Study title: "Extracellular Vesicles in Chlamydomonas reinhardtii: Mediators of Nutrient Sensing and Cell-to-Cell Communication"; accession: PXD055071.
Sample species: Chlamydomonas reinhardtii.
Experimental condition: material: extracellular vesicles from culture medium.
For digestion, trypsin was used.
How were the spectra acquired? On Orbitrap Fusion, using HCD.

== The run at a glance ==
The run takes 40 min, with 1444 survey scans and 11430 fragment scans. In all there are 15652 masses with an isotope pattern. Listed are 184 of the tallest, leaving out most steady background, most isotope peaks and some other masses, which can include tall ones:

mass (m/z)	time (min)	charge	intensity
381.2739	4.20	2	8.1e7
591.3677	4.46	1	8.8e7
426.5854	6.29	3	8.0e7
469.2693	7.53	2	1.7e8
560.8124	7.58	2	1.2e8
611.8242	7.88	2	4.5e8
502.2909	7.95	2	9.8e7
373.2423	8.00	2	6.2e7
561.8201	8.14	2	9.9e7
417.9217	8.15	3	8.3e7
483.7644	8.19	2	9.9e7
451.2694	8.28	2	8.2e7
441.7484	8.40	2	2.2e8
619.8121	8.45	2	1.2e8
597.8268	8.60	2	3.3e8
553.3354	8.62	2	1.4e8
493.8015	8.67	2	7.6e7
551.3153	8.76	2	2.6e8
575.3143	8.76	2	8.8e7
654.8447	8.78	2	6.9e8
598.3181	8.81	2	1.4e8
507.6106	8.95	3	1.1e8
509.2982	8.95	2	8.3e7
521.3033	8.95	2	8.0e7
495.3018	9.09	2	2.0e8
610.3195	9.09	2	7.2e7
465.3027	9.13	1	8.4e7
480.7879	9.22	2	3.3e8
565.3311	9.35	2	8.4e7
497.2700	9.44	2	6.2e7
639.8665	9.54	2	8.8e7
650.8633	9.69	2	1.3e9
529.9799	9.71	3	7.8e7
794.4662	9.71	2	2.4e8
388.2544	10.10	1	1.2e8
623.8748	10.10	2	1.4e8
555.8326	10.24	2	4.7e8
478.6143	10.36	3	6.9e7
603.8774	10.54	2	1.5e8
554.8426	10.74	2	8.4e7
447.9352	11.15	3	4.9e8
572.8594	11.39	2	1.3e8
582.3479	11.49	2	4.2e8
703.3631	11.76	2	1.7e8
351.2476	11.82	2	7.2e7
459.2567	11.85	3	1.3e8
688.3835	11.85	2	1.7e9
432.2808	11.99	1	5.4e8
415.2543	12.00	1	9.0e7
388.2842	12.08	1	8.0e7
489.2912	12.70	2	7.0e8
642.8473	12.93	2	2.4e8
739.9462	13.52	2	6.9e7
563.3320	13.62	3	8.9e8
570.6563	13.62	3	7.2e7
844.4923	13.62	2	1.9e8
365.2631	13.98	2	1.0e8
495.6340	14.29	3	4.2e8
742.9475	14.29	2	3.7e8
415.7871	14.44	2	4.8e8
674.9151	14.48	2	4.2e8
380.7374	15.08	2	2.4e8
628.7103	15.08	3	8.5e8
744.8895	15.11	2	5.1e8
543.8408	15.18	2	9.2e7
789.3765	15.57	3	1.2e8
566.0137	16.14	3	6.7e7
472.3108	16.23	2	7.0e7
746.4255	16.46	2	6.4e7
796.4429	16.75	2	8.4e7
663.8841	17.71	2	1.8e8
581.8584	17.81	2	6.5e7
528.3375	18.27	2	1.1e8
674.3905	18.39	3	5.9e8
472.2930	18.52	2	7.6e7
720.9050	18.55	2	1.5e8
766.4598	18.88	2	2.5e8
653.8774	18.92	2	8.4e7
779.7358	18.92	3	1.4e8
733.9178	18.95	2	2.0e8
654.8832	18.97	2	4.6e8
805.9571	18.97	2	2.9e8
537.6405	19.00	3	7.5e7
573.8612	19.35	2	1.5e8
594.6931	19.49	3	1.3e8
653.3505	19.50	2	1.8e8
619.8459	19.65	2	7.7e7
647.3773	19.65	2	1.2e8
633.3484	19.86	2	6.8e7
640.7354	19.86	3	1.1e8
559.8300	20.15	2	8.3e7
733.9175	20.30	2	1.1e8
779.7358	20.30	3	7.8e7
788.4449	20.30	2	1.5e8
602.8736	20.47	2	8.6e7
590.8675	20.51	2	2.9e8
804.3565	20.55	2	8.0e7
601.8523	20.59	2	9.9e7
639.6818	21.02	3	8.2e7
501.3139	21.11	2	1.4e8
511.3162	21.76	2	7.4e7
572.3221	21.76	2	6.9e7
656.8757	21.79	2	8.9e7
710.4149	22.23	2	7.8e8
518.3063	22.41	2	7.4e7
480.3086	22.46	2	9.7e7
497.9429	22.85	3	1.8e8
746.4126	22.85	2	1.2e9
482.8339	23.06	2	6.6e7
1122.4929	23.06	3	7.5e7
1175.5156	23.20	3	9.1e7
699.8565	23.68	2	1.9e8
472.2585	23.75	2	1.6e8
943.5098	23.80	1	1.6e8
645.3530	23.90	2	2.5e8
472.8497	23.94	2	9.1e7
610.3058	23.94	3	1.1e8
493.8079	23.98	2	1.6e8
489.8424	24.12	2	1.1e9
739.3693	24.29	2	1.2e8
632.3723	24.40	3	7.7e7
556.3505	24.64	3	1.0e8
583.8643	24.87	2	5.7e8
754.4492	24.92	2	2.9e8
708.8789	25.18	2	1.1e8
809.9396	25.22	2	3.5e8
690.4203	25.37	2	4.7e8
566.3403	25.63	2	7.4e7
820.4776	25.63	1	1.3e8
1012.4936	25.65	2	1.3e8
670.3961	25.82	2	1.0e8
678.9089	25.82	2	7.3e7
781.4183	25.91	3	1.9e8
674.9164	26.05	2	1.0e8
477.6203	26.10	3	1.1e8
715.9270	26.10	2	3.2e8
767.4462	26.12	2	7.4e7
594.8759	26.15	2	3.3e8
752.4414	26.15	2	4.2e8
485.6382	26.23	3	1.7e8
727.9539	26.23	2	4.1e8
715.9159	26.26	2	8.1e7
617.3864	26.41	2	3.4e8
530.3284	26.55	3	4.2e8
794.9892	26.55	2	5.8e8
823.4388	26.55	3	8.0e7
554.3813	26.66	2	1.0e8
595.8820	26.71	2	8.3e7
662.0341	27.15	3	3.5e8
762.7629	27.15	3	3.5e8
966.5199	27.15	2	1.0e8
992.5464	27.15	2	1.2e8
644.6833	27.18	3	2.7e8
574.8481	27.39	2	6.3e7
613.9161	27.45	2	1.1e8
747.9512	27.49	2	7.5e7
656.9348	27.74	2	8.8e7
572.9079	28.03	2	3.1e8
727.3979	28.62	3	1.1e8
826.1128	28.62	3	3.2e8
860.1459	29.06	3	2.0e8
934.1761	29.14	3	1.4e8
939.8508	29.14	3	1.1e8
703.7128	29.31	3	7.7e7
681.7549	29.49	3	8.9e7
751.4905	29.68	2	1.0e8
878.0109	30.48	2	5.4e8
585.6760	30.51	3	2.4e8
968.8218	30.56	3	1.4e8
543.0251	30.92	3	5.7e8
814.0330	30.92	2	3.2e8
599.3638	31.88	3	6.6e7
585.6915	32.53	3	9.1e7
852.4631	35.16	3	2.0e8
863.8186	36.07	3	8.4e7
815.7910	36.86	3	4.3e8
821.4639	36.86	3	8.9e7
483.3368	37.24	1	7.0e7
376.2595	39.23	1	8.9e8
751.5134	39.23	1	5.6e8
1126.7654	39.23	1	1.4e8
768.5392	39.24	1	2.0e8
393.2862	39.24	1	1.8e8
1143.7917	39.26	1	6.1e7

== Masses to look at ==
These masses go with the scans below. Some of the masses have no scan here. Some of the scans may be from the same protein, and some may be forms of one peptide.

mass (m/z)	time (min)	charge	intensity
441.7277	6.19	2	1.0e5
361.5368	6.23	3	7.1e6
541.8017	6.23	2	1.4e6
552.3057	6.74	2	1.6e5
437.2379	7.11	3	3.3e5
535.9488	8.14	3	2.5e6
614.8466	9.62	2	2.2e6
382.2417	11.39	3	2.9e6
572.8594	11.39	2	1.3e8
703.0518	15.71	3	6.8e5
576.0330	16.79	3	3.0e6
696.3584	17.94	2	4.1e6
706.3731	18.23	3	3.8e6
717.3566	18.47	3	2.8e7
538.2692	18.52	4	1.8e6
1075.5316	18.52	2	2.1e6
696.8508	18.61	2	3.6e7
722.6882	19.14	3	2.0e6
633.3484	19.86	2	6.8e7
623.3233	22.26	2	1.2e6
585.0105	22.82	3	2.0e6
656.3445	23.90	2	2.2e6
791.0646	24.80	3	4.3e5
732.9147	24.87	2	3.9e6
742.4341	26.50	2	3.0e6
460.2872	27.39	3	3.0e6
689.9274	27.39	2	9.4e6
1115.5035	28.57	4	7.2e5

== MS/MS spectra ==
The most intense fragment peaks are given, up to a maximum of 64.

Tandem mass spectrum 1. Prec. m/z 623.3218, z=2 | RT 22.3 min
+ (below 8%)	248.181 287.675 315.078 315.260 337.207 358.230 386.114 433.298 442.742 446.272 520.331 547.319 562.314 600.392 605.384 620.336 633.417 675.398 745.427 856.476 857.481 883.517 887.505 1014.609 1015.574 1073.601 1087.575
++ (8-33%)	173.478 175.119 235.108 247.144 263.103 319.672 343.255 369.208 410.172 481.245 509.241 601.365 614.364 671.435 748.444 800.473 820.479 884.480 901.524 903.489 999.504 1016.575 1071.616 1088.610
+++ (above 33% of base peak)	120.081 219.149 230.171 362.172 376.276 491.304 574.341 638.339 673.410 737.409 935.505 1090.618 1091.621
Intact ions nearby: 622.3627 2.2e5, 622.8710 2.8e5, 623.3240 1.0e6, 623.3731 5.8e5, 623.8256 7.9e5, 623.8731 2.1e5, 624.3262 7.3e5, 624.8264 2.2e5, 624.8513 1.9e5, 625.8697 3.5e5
Match: VFDFVM[Oxidation]DK[TMT6plex] (99%)
From: Ion transport domain-containing protein (CHLRE_10g434600v5, A0A2K3DA34)
Fragment matches:
376.276  y1
491.304  y2
638.339  y3
737.409  y4
369.208  y4^2
884.480  y5
442.742  y5^2
999.504  y6
247.144  b2
362.172  b3
509.241  b4
574.341  y3-CH4SO
673.410  y4-CH4SO
337.207  y4-CH4SO^2
820.479  y5-CH4SO
935.505  y6-CH4SO
219.149  a2
481.245  a4
235.108  internal FD-CO
263.103  internal FD
410.172  internal FDF
120.081  imm(F)
230.171  whole tag

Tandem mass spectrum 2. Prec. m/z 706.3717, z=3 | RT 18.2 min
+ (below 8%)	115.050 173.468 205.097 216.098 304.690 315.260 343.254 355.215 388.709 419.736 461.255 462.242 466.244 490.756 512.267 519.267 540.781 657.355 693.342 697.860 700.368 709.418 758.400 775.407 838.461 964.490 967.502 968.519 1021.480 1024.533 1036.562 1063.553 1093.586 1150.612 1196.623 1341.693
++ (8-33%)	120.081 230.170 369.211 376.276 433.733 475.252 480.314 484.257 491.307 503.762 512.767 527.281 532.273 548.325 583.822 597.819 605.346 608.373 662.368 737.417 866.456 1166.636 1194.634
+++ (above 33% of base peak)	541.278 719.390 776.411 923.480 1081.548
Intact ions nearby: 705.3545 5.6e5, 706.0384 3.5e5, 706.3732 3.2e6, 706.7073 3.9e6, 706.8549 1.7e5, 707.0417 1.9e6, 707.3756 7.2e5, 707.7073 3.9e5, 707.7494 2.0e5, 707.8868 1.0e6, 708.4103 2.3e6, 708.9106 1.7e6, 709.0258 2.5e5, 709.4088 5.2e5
Match: [TMT6plex]-IHQEETGGLFGGGGGDK[TMT6plex] (99%)
From: Ion transport domain-containing protein (CHLRE_10g434600v5, A0A2K3DA34)
Fragment matches:
376.276  y1
491.307  y2
548.325  y3
605.346  y4
662.368  y5
719.390  y6
776.411  y7
388.709  y7^2
923.480  y8
462.242  y8^2
1036.562  y9
1093.586  y10
1150.612  y11
343.254  b1
480.314  b2
608.373  b3
304.690  b3^2
737.417  b4
369.211  b4^2
866.456  b5
433.733  b5^2
967.502  b6
484.257  b6^2
1024.533  b7
512.767  b7^2
1081.548  b8
541.278  b8^2
1194.634  b9
597.819  b9^2
1341.693  b10
758.400  y7-H2O
475.252  b6-H2O^2
503.762  b7-H2O^2
532.273  b8-H2O^2
315.260  a1
709.418  a4
838.461  a5
1166.636  a9
700.368  p-H2O^3
115.050  internal GG
205.097  internal FG
216.098  internal TGG
120.081  imm(F)
230.170  whole tag

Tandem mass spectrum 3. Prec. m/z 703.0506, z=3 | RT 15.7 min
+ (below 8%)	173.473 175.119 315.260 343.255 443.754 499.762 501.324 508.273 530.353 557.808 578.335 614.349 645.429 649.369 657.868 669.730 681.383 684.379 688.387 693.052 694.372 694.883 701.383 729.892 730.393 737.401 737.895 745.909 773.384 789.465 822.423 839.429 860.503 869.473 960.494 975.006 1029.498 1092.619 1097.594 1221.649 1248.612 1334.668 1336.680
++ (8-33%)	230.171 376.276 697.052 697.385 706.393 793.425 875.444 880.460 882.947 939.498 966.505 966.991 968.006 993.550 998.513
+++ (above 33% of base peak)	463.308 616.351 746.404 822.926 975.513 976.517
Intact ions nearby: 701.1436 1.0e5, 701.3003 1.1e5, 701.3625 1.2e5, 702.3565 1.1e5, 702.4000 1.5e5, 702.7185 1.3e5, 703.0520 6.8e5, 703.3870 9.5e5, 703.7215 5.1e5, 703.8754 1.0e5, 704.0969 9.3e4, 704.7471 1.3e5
Match: [TMT6plex]-LSADNREVLSSGADSK[TMT6plex] (99%)
From: Ion transport domain-containing protein (CHLRE_10g434600v5, A0A2K3DA34)
Fragment matches:
376.276  y1
463.308  y2
578.335  y3
649.369  y4
706.393  y5
793.425  y6
880.460  y7
993.550  y8
1092.619  y9
1221.649  y10
746.404  y12^2
839.429  y14^2
882.947  y15^2
343.255  b1
501.324  b3
616.351  b4
730.393  b5
443.754  b6^2
508.273  b7^2
557.808  b8^2
614.349  b9^2
657.868  b10^2
701.383  b11^2
729.892  b12^2
822.926  b14^2
688.387  y5-H2O
976.517  y8-NH3
737.401  y12-H2O^2
737.895  y12-NH3^2
869.473  b6-NH3
998.513  b7-NH3
499.762  b7-NH3^2
315.260  a1
697.052  p-H2O^3
697.385  p-NH3^3
230.171  whole tag

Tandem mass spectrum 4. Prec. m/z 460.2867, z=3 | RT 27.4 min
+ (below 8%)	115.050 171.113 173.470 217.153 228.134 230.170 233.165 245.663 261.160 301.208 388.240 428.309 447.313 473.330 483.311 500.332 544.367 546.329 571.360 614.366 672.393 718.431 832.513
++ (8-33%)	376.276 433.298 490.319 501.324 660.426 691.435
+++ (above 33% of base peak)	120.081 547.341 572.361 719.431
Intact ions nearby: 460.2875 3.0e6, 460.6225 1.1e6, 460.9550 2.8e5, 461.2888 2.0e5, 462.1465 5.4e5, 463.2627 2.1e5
Match: [TMT6plex]-ASLAFLGGGK[TMT6plex] (99%)
From: Ion transport domain-containing protein (CHLRE_10g434600v5, A0A2K3DA34)
Fragment matches:
376.276  y1
433.298  y2
217.153  y2^2
490.319  y3
245.663  y3^2
547.341  y4
660.426  y5
301.208  b1
388.240  b2
501.324  b3
572.361  b4
719.431  b5
832.513  b6
483.311  b3-H2O
473.330  a3
544.367  a4
691.435  a5
115.050  internal GG
171.113  internal LG
228.134  internal LGG
233.165  internal FL-CO
261.160  internal FL
120.081  imm(F)
230.170  whole tag

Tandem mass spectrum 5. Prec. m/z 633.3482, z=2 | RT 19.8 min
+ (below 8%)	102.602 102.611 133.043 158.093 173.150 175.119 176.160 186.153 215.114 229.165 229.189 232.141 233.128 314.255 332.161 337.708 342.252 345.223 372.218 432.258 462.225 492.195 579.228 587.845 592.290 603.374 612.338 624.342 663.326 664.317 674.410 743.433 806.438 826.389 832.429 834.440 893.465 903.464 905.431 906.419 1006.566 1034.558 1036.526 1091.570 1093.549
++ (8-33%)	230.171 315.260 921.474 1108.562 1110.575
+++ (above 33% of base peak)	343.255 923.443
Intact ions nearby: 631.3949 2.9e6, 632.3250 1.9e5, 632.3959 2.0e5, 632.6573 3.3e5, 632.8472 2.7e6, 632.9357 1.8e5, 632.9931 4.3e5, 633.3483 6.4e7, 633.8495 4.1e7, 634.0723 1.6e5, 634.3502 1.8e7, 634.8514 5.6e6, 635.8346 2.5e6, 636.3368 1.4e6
Match: [TMT6plex]-LPYAC[Carbamidomethyl]SIGR (99%)
From: Ion transport domain-containing protein (CHLRE_10g434600v5, A0A2K3DA34)
Fragment matches:
175.119  y1
232.141  y2
345.223  y3
432.258  y4
592.290  y5
663.326  y6
826.389  y7
923.443  y8
462.225  y8^2
343.255  b1
603.374  b3
674.410  b4
834.440  b5
921.474  b6
1034.558  b7
1091.570  b8
158.093  y1-NH3
215.114  y2-NH3
905.431  y8-H2O
906.419  y8-NH3
903.464  b6-H2O
315.260  a1
1006.566  a7
624.342  p-H2O^2
332.161  internal PYA
492.195  internal PYAC[Carbamidomethyl]
579.228  internal PYAC[Carbamidomethyl]S
133.043  imm(C(cam))
230.171  whole tag

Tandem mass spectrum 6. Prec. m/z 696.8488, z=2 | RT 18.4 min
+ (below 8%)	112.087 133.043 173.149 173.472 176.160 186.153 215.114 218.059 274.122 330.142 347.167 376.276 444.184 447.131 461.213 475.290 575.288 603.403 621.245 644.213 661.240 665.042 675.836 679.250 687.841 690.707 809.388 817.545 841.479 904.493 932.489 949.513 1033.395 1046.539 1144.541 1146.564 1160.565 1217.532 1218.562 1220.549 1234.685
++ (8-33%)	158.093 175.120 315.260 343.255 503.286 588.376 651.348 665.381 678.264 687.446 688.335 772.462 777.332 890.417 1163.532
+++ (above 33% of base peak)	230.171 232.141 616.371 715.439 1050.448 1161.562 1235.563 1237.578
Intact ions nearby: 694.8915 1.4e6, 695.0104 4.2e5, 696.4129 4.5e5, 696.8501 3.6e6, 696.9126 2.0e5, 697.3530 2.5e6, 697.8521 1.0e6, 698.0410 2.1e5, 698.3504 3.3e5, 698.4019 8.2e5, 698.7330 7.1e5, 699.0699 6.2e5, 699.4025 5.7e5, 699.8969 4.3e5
Match: [TMT6plex]-LC[Carbamidomethyl]LVGC[Carbamidomethyl]NN[Deamidated]GR (99%)
From: Ion transport domain-containing protein (CHLRE_10g434600v5, A0A2K3DA34)
Fragment matches:
175.120  y1
232.141  y2
347.167  y3
461.213  y4
621.245  y5
678.264  y6
777.332  y7
890.417  y8
1050.448  y9
343.255  b1
503.286  b2
616.371  b3
715.439  b4
772.462  b5
932.489  b6
1046.539  b7
1161.562  b8
158.093  y1-NH3
215.114  y2-NH3
330.142  y3-NH3
444.184  y4-NH3
661.240  y6-NH3
1144.541  b8-NH3
315.260  a1
475.290  a2
588.376  a3
687.446  a4
904.493  a6
687.841  p-H2O^2
688.335  p-NH3^2
218.059  internal GC[Carbamidomethyl]
274.122  internal C[Carbamidomethyl]L
447.131  internal GC[Carbamidomethyl]NN[Deamidated]
112.087  imm(R-NH3)
133.043  imm(C(cam))
230.171  whole tag

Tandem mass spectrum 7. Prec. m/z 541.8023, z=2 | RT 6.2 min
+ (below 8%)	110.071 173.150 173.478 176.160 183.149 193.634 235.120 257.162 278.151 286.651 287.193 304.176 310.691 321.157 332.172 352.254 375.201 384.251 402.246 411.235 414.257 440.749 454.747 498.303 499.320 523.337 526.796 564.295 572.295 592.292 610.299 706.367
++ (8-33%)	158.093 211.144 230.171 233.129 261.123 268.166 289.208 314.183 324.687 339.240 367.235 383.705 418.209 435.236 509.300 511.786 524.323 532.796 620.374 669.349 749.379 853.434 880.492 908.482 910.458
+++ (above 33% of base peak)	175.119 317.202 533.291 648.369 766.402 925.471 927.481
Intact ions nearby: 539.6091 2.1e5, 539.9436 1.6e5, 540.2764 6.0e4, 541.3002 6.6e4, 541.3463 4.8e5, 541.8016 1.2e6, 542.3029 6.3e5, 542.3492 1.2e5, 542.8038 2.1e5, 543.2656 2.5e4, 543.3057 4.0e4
Match: [TMT6plex]-SPPHPYR (95%)
From: Ion transport domain-containing protein (CHLRE_10g434600v5, A0A2K3DA34)
Fragment matches:
175.119  y1
435.236  y3
572.295  y4
286.651  y4^2
669.349  y5
766.402  y6
383.705  y6^2
317.202  b1
414.257  b2
648.369  b4
324.687  b4^2
908.482  b6
454.747  b6^2
158.093  y1-NH3
321.157  y2-NH3
418.209  y3-NH3
749.379  y6-NH3
289.208  a1
620.374  a4
880.492  a6
532.796  p-H2O^2
533.291  p-NH3^2
233.129  internal PY-CO
235.120  internal PH
261.123  internal PY
332.172  internal PPH
592.292  internal PPHPY
110.071  imm(H)
230.171  whole tag

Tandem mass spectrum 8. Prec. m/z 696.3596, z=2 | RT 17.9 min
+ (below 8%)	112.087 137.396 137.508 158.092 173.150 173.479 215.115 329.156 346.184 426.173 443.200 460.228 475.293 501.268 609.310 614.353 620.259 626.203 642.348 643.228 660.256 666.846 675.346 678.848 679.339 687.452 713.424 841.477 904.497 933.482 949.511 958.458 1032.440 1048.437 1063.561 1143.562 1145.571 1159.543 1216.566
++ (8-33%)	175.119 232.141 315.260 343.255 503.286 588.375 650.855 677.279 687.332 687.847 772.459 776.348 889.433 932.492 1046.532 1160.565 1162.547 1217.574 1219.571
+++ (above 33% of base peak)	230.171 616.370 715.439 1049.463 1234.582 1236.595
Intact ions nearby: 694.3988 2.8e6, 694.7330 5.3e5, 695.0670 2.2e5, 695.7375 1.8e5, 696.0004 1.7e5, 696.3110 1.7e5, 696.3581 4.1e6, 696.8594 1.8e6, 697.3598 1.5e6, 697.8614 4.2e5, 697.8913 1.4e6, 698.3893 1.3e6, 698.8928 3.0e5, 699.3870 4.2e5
Relative to scan 6, the neutral mass is about 0.98 Da lighter. The peaks in common include that scan's b2, b3, b4, b5, b6, b7, y1 and y2. Moved by the same mass: scan 6's y3 to 346.184, y4 to 460.228, y5 to 620.259, y6 to 677.279, y7 to 776.348.
Match: [TMT6plex]-LC[Carbamidomethyl]LVGC[Carbamidomethyl]NNGR (99%)
From: Ion transport domain-containing protein (CHLRE_10g434600v5, A0A2K3DA34)
Fragment matches:
175.119  y1
232.141  y2
346.184  y3
460.228  y4
620.259  y5
677.279  y6
776.348  y7
889.433  y8
1049.463  y9
343.255  b1
503.286  b2
616.370  b3
715.439  b4
772.459  b5
932.492  b6
1046.532  b7
158.092  y1-NH3
215.115  y2-NH3
329.156  y3-NH3
443.200  y4-NH3
660.256  y6-NH3
1032.440  y9-NH3
315.260  a1
475.293  a2
588.375  a3
904.497  a6
687.847  p-NH3^2
112.087  imm(R-NH3)
230.171  whole tag

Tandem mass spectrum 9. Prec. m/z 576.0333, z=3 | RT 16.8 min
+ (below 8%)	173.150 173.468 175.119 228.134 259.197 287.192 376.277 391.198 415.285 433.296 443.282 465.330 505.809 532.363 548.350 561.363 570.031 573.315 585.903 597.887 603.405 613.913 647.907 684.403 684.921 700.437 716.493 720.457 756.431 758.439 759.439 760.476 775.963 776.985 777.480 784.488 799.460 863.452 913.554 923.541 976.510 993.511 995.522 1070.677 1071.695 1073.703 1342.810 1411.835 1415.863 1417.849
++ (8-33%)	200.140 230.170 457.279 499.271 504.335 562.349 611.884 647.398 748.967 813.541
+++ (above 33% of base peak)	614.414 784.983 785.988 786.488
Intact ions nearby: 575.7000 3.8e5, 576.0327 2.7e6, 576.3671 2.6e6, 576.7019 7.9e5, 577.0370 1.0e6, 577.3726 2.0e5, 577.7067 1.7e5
Match: [TMT6plex]-GPDGK[TMT6plex]PLVAGK[TMT6plex] (99%)
From: DJ-1/PfpI domain-containing protein (CHLRE_01g004950v5, A8JFZ4)
Fragment matches:
376.277  y1
433.296  y2
504.335  y3
603.405  y4
716.493  y5
813.541  y6
585.903  y7^2
614.414  y8^2
720.457  y10^2
287.192  b1
499.271  b3
913.554  b5
457.279  b5^2
505.809  b6^2
562.349  b7^2
611.884  b8^2
647.398  b9^2
415.285  y2-H2O
259.197  a1
570.031  p-H2O^3
228.134  internal VAG
230.170  whole tag

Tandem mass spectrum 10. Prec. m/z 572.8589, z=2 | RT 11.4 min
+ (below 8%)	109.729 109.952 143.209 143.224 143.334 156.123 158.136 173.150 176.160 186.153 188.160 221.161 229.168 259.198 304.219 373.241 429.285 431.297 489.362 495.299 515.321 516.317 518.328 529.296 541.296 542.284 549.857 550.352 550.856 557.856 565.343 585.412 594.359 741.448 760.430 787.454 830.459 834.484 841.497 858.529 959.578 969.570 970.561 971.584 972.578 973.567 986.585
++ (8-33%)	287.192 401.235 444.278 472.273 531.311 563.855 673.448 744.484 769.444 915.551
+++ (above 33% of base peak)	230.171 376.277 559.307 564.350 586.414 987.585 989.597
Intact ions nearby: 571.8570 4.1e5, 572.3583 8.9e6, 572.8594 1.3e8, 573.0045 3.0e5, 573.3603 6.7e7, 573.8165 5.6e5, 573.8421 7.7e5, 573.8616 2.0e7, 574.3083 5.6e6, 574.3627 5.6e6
Match: [TMT6plex]-GNASPLK[TMT6plex] (99%)
From: Ion transport domain-containing protein (CHLRE_10g434600v5, A0A2K3DA34)
Fragment matches:
376.277  y1
489.362  y2
586.414  y3
673.448  y4
744.484  y5
858.529  y6
287.192  b1
401.235  b2
472.273  b3
559.307  b4
769.444  b6
841.497  y6-NH3
541.296  b4-H2O
542.284  b4-NH3
259.198  a1
373.241  a2
444.278  a3
531.311  a4
741.448  a6
563.855  p-H2O^2
564.350  p-NH3^2
230.171  whole tag

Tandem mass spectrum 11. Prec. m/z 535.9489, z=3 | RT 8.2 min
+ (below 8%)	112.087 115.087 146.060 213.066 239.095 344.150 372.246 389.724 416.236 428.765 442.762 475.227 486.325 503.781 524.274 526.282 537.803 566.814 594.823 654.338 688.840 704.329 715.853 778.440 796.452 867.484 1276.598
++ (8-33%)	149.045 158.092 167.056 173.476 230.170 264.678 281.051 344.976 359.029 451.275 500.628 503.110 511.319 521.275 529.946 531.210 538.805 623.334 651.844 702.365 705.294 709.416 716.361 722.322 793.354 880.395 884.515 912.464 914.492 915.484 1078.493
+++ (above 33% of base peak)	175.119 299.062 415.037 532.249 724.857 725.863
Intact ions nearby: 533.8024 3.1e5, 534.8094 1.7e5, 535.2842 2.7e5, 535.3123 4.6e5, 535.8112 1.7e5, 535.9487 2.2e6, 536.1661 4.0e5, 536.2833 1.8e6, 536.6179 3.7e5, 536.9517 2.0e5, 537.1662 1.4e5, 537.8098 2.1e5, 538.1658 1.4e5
Match: [TMT6plex]-AARPTSAW[Trp->Kynurenin]GGGGER (90%)
From: Ion transport domain-containing protein (CHLRE_10g434600v5, A0A2K3DA34)
Fragment matches:
175.119  y1
475.227  y5
532.249  y6
722.322  y7
793.354  y8
880.395  y9
1078.493  y11
372.246  b2
264.678  b3^2
884.515  b7
442.762  b7^2
537.803  b8^2
594.823  b10^2
623.334  b11^2
651.844  b12^2
716.361  b13^2
158.092  y1-NH3
705.294  y7-NH3
511.319  b3-NH3
709.416  b5-NH3
796.452  b6-NH3
867.484  b7-NH3
529.946  p-H2O^3
112.087  imm(R-NH3)
230.170  whole tag

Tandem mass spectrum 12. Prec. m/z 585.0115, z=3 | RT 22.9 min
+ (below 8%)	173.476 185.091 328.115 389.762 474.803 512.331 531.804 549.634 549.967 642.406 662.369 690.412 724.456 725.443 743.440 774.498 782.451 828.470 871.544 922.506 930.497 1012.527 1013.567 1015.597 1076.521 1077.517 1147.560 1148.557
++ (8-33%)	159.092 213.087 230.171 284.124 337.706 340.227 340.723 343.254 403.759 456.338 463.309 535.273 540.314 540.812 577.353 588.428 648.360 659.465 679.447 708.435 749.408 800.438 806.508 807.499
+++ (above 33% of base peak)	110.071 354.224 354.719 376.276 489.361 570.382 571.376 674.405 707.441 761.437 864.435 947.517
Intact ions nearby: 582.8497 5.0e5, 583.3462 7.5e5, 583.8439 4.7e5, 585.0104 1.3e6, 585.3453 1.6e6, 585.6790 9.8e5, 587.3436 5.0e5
Match: [TMT6plex]-ILNHVWSPNSK[TMT6plex] (99%)
From: Ion transport domain-containing protein (CHLRE_10g434600v5, A0A2K3DA34)
Fragment matches:
376.276  y1
463.309  y2
577.353  y3
674.405  y4
337.706  y4^2
761.437  y5
947.517  y6
343.254  b1
456.338  b2
570.382  b3
707.441  b4
354.224  b4^2
806.508  b5
403.759  b5^2
540.314  b7^2
930.497  y6-NH3
690.412  b4-NH3
531.804  b7-NH3^2
679.447  a4
185.091  internal SP
110.071  imm(H)
159.092  imm(W)
230.171  whole tag
540.812  b7^2 iso1

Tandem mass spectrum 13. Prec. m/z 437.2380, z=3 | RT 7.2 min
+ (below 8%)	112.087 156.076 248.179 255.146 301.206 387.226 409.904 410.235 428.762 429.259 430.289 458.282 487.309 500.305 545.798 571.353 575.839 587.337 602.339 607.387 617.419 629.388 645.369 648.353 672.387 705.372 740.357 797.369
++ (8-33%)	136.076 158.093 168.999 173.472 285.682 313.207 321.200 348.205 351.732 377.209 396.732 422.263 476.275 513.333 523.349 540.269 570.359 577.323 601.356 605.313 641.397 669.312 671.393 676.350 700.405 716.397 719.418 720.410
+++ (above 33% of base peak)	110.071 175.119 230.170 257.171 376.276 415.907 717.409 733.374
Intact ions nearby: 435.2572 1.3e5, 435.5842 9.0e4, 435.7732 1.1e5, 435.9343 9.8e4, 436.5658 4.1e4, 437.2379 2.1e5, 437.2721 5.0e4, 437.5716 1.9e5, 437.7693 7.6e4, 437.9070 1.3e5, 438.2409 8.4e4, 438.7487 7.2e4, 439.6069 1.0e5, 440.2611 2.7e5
Match: [TMT6plex]-M[Oxidation]YEAGHK[TMT6plex] (99%)
From: Ion transport domain-containing protein (CHLRE_10g434600v5, A0A2K3DA34)
Fragment matches:
376.276  y1
513.333  y2
257.171  y2^2
570.359  y3
285.682  y3^2
641.397  y4
321.200  y4^2
377.209  b1
540.269  b2
669.312  b3
740.357  b4
797.369  b5
476.275  b2-CH4SO
605.313  b3-CH4SO
676.350  b4-CH4SO
733.374  b5-CH4SO
415.907  p-CH4SO^3
110.071  imm(H)
136.076  imm(Y)
230.170  whole tag

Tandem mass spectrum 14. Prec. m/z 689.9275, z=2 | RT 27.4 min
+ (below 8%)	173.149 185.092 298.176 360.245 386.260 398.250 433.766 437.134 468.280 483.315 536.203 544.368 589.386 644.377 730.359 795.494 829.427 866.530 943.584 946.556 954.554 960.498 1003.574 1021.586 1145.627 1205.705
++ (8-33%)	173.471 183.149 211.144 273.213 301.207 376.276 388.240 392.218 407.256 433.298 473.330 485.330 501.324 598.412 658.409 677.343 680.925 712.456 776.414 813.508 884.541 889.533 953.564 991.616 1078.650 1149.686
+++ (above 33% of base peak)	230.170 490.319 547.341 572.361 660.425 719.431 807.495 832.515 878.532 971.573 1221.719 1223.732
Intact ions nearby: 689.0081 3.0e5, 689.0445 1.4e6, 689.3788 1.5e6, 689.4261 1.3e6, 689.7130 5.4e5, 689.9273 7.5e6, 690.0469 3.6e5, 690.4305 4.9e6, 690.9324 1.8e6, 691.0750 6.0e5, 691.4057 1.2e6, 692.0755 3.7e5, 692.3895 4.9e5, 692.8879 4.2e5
Same neutral mass as scan 4, in a different charge state and at about the same time. Shared peaks include scan 4's b4, b5, b6, y1, y2, y3, y4 and y5.
Match: [TMT6plex]-ASLAFLGGGK[TMT6plex] (99%)
From: Ion transport domain-containing protein (CHLRE_10g434600v5, A0A2K3DA34)
Fragment matches:
376.276  y1
433.298  y2
490.319  y3
547.341  y4
660.425  y5
807.495  y6
878.532  y7
991.616  y8
1078.650  y9
301.207  b1
388.240  b2
501.324  b3
572.361  b4
719.431  b5
832.515  b6
889.533  b7
946.556  b8
1003.574  b9
483.315  b3-H2O
273.213  a1
360.245  a2
473.330  a3
544.368  a4
680.925  p-H2O^2
230.170  whole tag

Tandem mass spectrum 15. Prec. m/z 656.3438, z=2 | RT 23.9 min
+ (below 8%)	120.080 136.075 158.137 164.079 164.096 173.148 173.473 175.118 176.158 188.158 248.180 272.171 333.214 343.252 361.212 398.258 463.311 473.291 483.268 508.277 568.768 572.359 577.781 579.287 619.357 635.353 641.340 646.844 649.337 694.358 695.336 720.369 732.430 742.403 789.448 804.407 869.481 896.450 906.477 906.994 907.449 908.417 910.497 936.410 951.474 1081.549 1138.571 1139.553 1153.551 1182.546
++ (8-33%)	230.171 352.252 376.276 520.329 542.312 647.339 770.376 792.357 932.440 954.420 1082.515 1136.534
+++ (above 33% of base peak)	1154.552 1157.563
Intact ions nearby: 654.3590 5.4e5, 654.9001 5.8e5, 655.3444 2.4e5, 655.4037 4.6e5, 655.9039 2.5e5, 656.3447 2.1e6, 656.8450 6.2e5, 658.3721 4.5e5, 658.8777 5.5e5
Match: none found

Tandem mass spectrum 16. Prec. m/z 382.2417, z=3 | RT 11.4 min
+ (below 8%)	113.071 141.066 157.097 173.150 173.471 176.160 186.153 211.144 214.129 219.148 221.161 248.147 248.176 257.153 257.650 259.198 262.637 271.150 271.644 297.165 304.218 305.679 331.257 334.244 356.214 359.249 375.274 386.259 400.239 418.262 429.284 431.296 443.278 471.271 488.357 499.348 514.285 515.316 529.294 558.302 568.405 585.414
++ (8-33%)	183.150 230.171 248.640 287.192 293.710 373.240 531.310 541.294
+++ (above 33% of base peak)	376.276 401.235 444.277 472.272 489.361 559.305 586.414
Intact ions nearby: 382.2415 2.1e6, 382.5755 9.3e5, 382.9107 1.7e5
Same neutral mass as scan 10, at another charge and at about the same time. Shared peaks include that scan's b1, b2, b3, b4, y1, y2 and y3.
Match: [TMT6plex]-GNASPLK[TMT6plex] (99%)
From: Ion transport domain-containing protein (CHLRE_10g434600v5, A0A2K3DA34)
Fragment matches:
376.276  y1
489.361  y2
586.414  y3
293.710  y3^2
287.192  b1
401.235  b2
472.272  b3
559.305  b4
359.249  y1-NH3
568.405  y3-H2O
541.294  b4-H2O
259.198  a1
373.240  a2
444.277  a3
531.310  a4
183.150  internal PL-CO
211.144  internal PL
230.171  whole tag

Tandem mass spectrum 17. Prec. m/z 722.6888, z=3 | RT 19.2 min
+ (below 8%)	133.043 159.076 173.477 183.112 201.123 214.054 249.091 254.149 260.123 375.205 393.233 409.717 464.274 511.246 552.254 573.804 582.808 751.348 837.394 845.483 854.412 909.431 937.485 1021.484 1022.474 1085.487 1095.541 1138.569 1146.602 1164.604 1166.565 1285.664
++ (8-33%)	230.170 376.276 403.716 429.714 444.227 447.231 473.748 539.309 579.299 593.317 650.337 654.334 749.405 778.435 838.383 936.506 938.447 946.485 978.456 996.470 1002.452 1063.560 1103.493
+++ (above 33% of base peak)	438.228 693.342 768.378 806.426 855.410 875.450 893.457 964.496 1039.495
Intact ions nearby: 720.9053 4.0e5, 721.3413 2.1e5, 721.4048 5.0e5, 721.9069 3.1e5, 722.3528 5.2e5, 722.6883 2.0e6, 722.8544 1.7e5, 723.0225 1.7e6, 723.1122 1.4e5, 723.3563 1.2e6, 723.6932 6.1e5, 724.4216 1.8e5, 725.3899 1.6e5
Match: [TMT6plex]-YADNISAVTM[Oxidation]SNDM[Dioxidation]K[TMT6plex] (90%)
From: Ion transport domain-containing protein (CHLRE_10g434600v5, A0A2K3DA34)
Fragment matches:
376.276  y1
539.309  y2
654.334  y3
768.378  y4
855.410  y5
1002.452  y6
1103.493  y7
552.254  y7^2
393.233  b1
464.274  b2
579.299  b3
693.342  b4
806.426  b5
893.457  b6
964.496  b7
1063.560  b8
1164.604  b9
751.348  y4-NH3
837.394  y5-H2O
838.383  y5-NH3
938.447  y6-CH4SO
1039.495  y7-CH4SO
1085.487  y7-H2O
1138.569  y8-CH4SO
875.450  b6-H2O
946.485  b7-H2O
1146.602  b9-H2O
778.435  a5
936.506  a7
159.076  internal SA
183.112  internal IS-H2O
201.123  internal IS
249.091  internal TM[Oxidation]
230.170  whole tag

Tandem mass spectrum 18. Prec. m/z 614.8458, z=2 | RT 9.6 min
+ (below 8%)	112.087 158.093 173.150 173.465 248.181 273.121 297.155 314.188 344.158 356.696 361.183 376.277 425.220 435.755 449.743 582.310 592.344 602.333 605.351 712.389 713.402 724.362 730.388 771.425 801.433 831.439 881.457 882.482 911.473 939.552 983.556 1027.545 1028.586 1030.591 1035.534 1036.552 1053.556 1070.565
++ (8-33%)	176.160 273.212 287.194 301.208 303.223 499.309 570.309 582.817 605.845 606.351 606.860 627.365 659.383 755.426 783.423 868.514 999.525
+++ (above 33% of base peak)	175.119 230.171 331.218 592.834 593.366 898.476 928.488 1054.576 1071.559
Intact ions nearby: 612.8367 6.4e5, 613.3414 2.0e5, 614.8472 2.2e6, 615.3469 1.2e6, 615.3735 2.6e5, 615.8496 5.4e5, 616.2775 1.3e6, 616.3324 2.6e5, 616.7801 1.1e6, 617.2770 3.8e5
Match: [TMT6plex]-TPAQQIADR (99%)
From: ATP syntase-associated protein ASA1 (Asa1, Q85KI7)
Fragment matches:
175.119  y1
361.183  y3
602.333  y5
730.388  y6
801.433  y7
898.476  y8
449.743  y8^2
331.218  b1
499.309  b3
627.365  b4
755.426  b5
868.514  b6
939.552  b7
1054.576  b8
158.093  y1-NH3
273.121  y2-NH3
344.158  y3-NH3
356.696  y6-H2O^2
783.423  y7-H2O
881.457  y8-NH3
1036.552  b8-H2O
303.223  a1
605.845  p-H2O^2
297.155  internal PAQ
112.087  imm(R-NH3)
230.171  whole tag
606.351  p-H2O^2 iso1

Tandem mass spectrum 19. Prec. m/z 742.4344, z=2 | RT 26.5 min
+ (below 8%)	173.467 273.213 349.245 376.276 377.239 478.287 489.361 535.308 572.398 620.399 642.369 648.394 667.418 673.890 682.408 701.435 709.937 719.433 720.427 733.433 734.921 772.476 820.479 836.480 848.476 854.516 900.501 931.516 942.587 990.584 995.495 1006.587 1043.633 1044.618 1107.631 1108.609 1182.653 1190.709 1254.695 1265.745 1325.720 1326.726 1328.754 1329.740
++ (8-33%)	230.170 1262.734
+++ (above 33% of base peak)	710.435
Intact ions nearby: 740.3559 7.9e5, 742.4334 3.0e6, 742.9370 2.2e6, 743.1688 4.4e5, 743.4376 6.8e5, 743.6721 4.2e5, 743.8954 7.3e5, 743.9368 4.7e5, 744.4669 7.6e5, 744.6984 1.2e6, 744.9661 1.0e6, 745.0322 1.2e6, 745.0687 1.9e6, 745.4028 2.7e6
Match: [TMT6plex]-FTGLAEM[Oxidation]IK[TMT6plex] (99%)
From: Phosphoinositide phospholipase C (plc, I6PEB9)
Fragment matches:
376.276  y1
489.361  y2
836.480  y5
1006.587  y7
1107.631  y8
377.239  b1
478.287  b2
535.308  b3
648.394  b4
719.433  b5
848.476  b6
995.495  b7
1108.609  b8
572.398  y3-CH4SO
772.476  y5-CH4SO
942.587  y7-CH4SO
1043.633  y8-CH4SO
931.516  b7-CH4SO
349.245  a1
620.399  a4
820.479  a6
710.435  p-CH4SO^2
733.433  p-H2O^2
230.170  whole tag

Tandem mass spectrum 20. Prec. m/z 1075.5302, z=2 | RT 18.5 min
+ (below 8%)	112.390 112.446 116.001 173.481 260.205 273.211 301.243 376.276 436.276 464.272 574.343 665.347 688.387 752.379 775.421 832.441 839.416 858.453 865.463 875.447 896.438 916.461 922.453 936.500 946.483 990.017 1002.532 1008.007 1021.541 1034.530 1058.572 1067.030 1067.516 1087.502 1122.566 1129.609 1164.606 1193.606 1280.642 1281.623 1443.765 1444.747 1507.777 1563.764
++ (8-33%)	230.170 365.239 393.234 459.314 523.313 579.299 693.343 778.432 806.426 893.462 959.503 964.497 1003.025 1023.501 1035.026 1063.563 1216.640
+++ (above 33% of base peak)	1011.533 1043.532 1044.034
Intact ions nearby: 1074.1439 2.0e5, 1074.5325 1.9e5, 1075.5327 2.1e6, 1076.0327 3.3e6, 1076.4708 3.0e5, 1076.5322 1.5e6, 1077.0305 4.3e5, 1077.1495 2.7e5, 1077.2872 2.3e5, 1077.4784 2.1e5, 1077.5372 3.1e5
Against scan 17, the neutral mass is about 16.00 Da lighter. Shared peaks include scan 17's b3, b4, b5, b6, b7, b8, b9 and y1. Moved by the same mass: scan 17's y2 to 523.313, y4 to 752.379, y5 to 839.416, y7 to 1087.502.
Match: [TMT6plex]-YADNISAVTM[Oxidation]SNDM[Oxidation]K[TMT6plex] (99%)
From: Ion transport domain-containing protein (CHLRE_10g434600v5, A0A2K3DA34)
Fragment matches:
376.276  y1
523.313  y2
752.379  y4
839.416  y5
1087.502  y7
393.234  b1
464.272  b2
579.299  b3
693.343  b4
806.426  b5
893.462  b6
964.497  b7
1063.563  b8
1164.606  b9
459.314  y2-CH4SO
574.343  y3-CH4SO
688.387  y4-CH4SO
775.421  y5-CH4SO
922.453  y6-CH4SO
1023.501  y7-CH4SO
1122.566  y8-CH4SO
1193.606  y9-CH4SO
1280.642  y10-CH4SO
875.447  b6-H2O
946.483  b7-H2O
365.239  a1
436.276  a2
665.347  a4
778.432  a5
865.463  a6
936.500  a7
1043.532  p-CH4SO^2
230.170  whole tag
1044.034  p-CH4SO^2 iso1

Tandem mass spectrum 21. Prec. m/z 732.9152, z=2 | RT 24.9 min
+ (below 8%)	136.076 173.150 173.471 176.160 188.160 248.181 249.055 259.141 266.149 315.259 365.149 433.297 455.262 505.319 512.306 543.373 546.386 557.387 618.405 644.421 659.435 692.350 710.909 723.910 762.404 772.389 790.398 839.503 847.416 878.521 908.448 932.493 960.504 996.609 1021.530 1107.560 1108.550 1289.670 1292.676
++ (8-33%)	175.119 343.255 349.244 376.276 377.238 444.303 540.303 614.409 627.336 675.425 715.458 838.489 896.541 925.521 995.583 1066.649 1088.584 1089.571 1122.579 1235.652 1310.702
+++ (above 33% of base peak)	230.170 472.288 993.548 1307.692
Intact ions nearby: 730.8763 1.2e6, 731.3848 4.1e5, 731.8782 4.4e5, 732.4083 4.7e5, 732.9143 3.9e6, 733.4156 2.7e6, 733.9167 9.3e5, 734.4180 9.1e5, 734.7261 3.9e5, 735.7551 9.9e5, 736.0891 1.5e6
Match: [TMT6plex]-LTLSAYDPVTR (95%)
From: Galactose oxidase-like Early set domain-containing protein (CHLRE_05g243450v5, A0A2K3DSC2)
Fragment matches:
175.119  y1
472.288  y4
908.448  y8
1021.530  y9
1122.579  y10
343.255  b1
444.303  b2
557.387  b3
644.421  b4
715.458  b5
878.521  b6
993.548  b7
259.141  y2-NH3
455.262  y4-NH3
315.259  a1
723.910  p-H2O^2
136.076  imm(Y)
230.170  whole tag
Another precursor seems to contribute: [TMT6plex]-FYSYGLEK[TMT6plex] (2+), giving y1 376.276, y2 505.319, b2 540.303, y3 618.405, b3 627.336, y4 675.425, b4 790.398, y5 838.489, b5 847.416, y6 925.521, b6 960.504, y7 1088.584

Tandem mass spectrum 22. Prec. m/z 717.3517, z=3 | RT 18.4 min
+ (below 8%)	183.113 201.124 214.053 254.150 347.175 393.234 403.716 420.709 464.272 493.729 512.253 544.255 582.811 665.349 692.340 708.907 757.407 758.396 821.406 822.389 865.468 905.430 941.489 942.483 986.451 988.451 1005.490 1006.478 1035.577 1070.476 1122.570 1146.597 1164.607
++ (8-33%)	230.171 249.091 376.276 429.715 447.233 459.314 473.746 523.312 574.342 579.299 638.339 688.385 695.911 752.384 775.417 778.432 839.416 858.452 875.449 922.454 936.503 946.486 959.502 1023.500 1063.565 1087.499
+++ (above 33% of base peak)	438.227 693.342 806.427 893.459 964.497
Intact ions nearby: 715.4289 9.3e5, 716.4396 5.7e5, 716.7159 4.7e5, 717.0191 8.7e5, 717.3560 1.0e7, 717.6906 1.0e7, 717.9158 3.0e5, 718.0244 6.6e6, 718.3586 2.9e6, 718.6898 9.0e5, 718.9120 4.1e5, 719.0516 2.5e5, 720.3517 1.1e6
Same neutral mass as scan 20, in a different charge state and at about the same time. The peaks in common include scan 20's b7, b8, b9, y1, y2, y4, y5 and y7.
Match: [TMT6plex]-YADNISAVTM[Oxidation]SNDM[Oxidation]K[TMT6plex] (90%)
From: Ion transport domain-containing protein (CHLRE_10g434600v5, A0A2K3DA34)
Fragment matches:
376.276  y1
523.312  y2
638.339  y3
752.384  y4
839.416  y5
986.451  y6
493.729  y6^2
1087.499  y7
544.255  y7^2
393.234  b1
464.272  b2
579.299  b3
693.342  b4
806.427  b5
893.459  b6
964.497  b7
1063.565  b8
1164.607  b9
459.314  y2-CH4SO
574.342  y3-CH4SO
688.385  y4-CH4SO
775.417  y5-CH4SO
821.406  y5-H2O
822.389  y5-NH3
922.454  y6-CH4SO
1023.500  y7-CH4SO
1070.476  y7-NH3
512.253  y7-CH4SO^2
1122.570  y8-CH4SO
875.449  b6-H2O
946.486  b7-H2O
1146.597  b9-H2O
665.349  a4
778.432  a5
865.468  a6
936.503  a7
1035.577  a8
183.113  internal IS-H2O
201.124  internal IS
249.091  internal TM[Oxidation]
230.171  whole tag

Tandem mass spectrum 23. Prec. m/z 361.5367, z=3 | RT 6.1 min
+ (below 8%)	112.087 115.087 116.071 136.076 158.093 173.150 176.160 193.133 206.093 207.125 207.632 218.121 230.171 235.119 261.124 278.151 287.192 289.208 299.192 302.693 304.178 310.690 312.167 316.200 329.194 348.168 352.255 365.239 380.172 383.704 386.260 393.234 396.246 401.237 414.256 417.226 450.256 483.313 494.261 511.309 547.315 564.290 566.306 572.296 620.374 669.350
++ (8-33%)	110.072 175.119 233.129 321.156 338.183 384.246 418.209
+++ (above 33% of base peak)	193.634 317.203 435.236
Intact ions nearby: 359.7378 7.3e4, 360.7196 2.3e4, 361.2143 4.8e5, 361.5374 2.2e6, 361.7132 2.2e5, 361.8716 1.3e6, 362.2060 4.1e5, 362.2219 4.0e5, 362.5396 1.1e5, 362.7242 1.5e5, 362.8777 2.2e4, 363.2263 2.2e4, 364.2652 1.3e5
Same neutral mass as scan 7, in a different charge state and at about the same time. Recurring here: scan 7's b1, b2, y1, y3, y4, y5 and y6^2.
Match: [TMT6plex]-SPPHPYR (99%)
From: Ion transport domain-containing protein (CHLRE_10g434600v5, A0A2K3DA34)
Fragment matches:
175.119  y1
338.183  y2
435.236  y3
218.121  y3^2
572.296  y4
669.350  y5
383.704  y6^2
317.203  b1
414.256  b2
511.309  b3
158.093  y1-NH3
321.156  y2-NH3
417.226  y3-H2O
418.209  y3-NH3
396.246  b2-H2O
289.208  a1
386.260  a2
483.313  a3
207.125  internal PH-CO
233.129  internal PY-CO
235.119  internal PH
261.124  internal PY
110.072  imm(H)
112.087  imm(R-NH3)
136.076  imm(Y)
230.171  whole tag

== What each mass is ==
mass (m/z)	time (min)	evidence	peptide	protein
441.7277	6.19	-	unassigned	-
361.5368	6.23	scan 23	[TMT6plex]-SPPHPYR	Ion transport domain-containing protein (A0A2K3DA34)
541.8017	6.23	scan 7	[TMT6plex]-SPPHPYR	Ion transport domain-containing protein (A0A2K3DA34)
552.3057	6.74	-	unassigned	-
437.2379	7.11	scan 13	[TMT6plex]-M[Oxidation]YEAGHK[TMT6plex]	Ion transport domain-containing protein (A0A2K3DA34)
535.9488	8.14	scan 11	[TMT6plex]-AARPTSAW[Trp->Kynurenin]GGGGER	Ion transport domain-containing protein (A0A2K3DA34)
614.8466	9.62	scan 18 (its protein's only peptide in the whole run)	[TMT6plex]-TPAQQIADR	Asa1 (rests on one peptide)
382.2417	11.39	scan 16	[TMT6plex]-GNASPLK[TMT6plex]	Ion transport domain-containing protein (A0A2K3DA34)
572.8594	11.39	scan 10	[TMT6plex]-GNASPLK[TMT6plex]	Ion transport domain-containing protein (A0A2K3DA34)
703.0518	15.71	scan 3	[TMT6plex]-LSADNREVLSSGADSK[TMT6plex]	Ion transport domain-containing protein (A0A2K3DA34)
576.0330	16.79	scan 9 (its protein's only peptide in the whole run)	[TMT6plex]-GPDGK[TMT6plex]PLVAGK[TMT6plex]	DJ-1/PfpI domain-containing protein (A8JFZ4) (rests on one peptide)
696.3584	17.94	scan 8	[TMT6plex]-LC[Carbamidomethyl]LVGC[Carbamidomethyl]NNGR	Ion transport domain-containing protein (A0A2K3DA34)
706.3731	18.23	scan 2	[TMT6plex]-IHQEETGGLFGGGGGDK[TMT6plex]	Ion transport domain-containing protein (A0A2K3DA34)
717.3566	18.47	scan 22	[TMT6plex]-YADNISAVTM[Oxidation]SNDM[Oxidation]K[TMT6plex]	Ion transport domain-containing protein (A0A2K3DA34)
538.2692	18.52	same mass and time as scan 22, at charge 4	[TMT6plex]-YADNISAVTM[Oxidation]SNDM[Oxidation]K[TMT6plex]	Ion transport domain-containing protein (A0A2K3DA34)
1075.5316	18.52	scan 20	[TMT6plex]-YADNISAVTM[Oxidation]SNDM[Oxidation]K[TMT6plex]	Ion transport domain-containing protein (A0A2K3DA34)
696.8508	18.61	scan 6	[TMT6plex]-LC[Carbamidomethyl]LVGC[Carbamidomethyl]NN[Deamidated]GR	Ion transport domain-containing protein (A0A2K3DA34)
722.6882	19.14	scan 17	[TMT6plex]-YADNISAVTM[Oxidation]SNDM[Dioxidation]K[TMT6plex]	Ion transport domain-containing protein (A0A2K3DA34)
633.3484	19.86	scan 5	[TMT6plex]-LPYAC[Carbamidomethyl]SIGR	Ion transport domain-containing protein (A0A2K3DA34)
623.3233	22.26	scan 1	VFDFVM[Oxidation]DK[TMT6plex]	Ion transport domain-containing protein (A0A2K3DA34)
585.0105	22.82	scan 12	[TMT6plex]-ILNHVWSPNSK[TMT6plex]	Ion transport domain-containing protein (A0A2K3DA34)
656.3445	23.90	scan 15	unassigned	-
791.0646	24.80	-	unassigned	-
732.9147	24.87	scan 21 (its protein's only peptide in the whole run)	[TMT6plex]-LTLSAYDPVTR	Galactose oxidase-like Early set domain-containing protein (A0A2K3DSC2) (rests on one peptide)
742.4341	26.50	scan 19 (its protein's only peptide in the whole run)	[TMT6plex]-FTGLAEM[Oxidation]IK[TMT6plex]	plc (rests on one peptide)
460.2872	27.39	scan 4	[TMT6plex]-ASLAFLGGGK[TMT6plex]	Ion transport domain-containing protein (A0A2K3DA34)
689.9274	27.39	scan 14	[TMT6plex]-ASLAFLGGGK[TMT6plex]	Ion transport domain-containing protein (A0A2K3DA34)
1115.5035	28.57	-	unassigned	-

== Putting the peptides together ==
- Scans 1, 2, 3, 4, 5, 6, 7, 8, 10, 11, 12, 13, 14, 16, 17, 20, 22 and 23: 12 peptides of Ion transport domain-containing protein (CHLRE_10g434600v5, A0A2K3DA34). These scans cover residues 173-179, 398-422, 530-540, 609-615, 647-654, 660-666, 785-800, 1112-1142, 1167-1176 and 1350-1358 of its 1857 residues.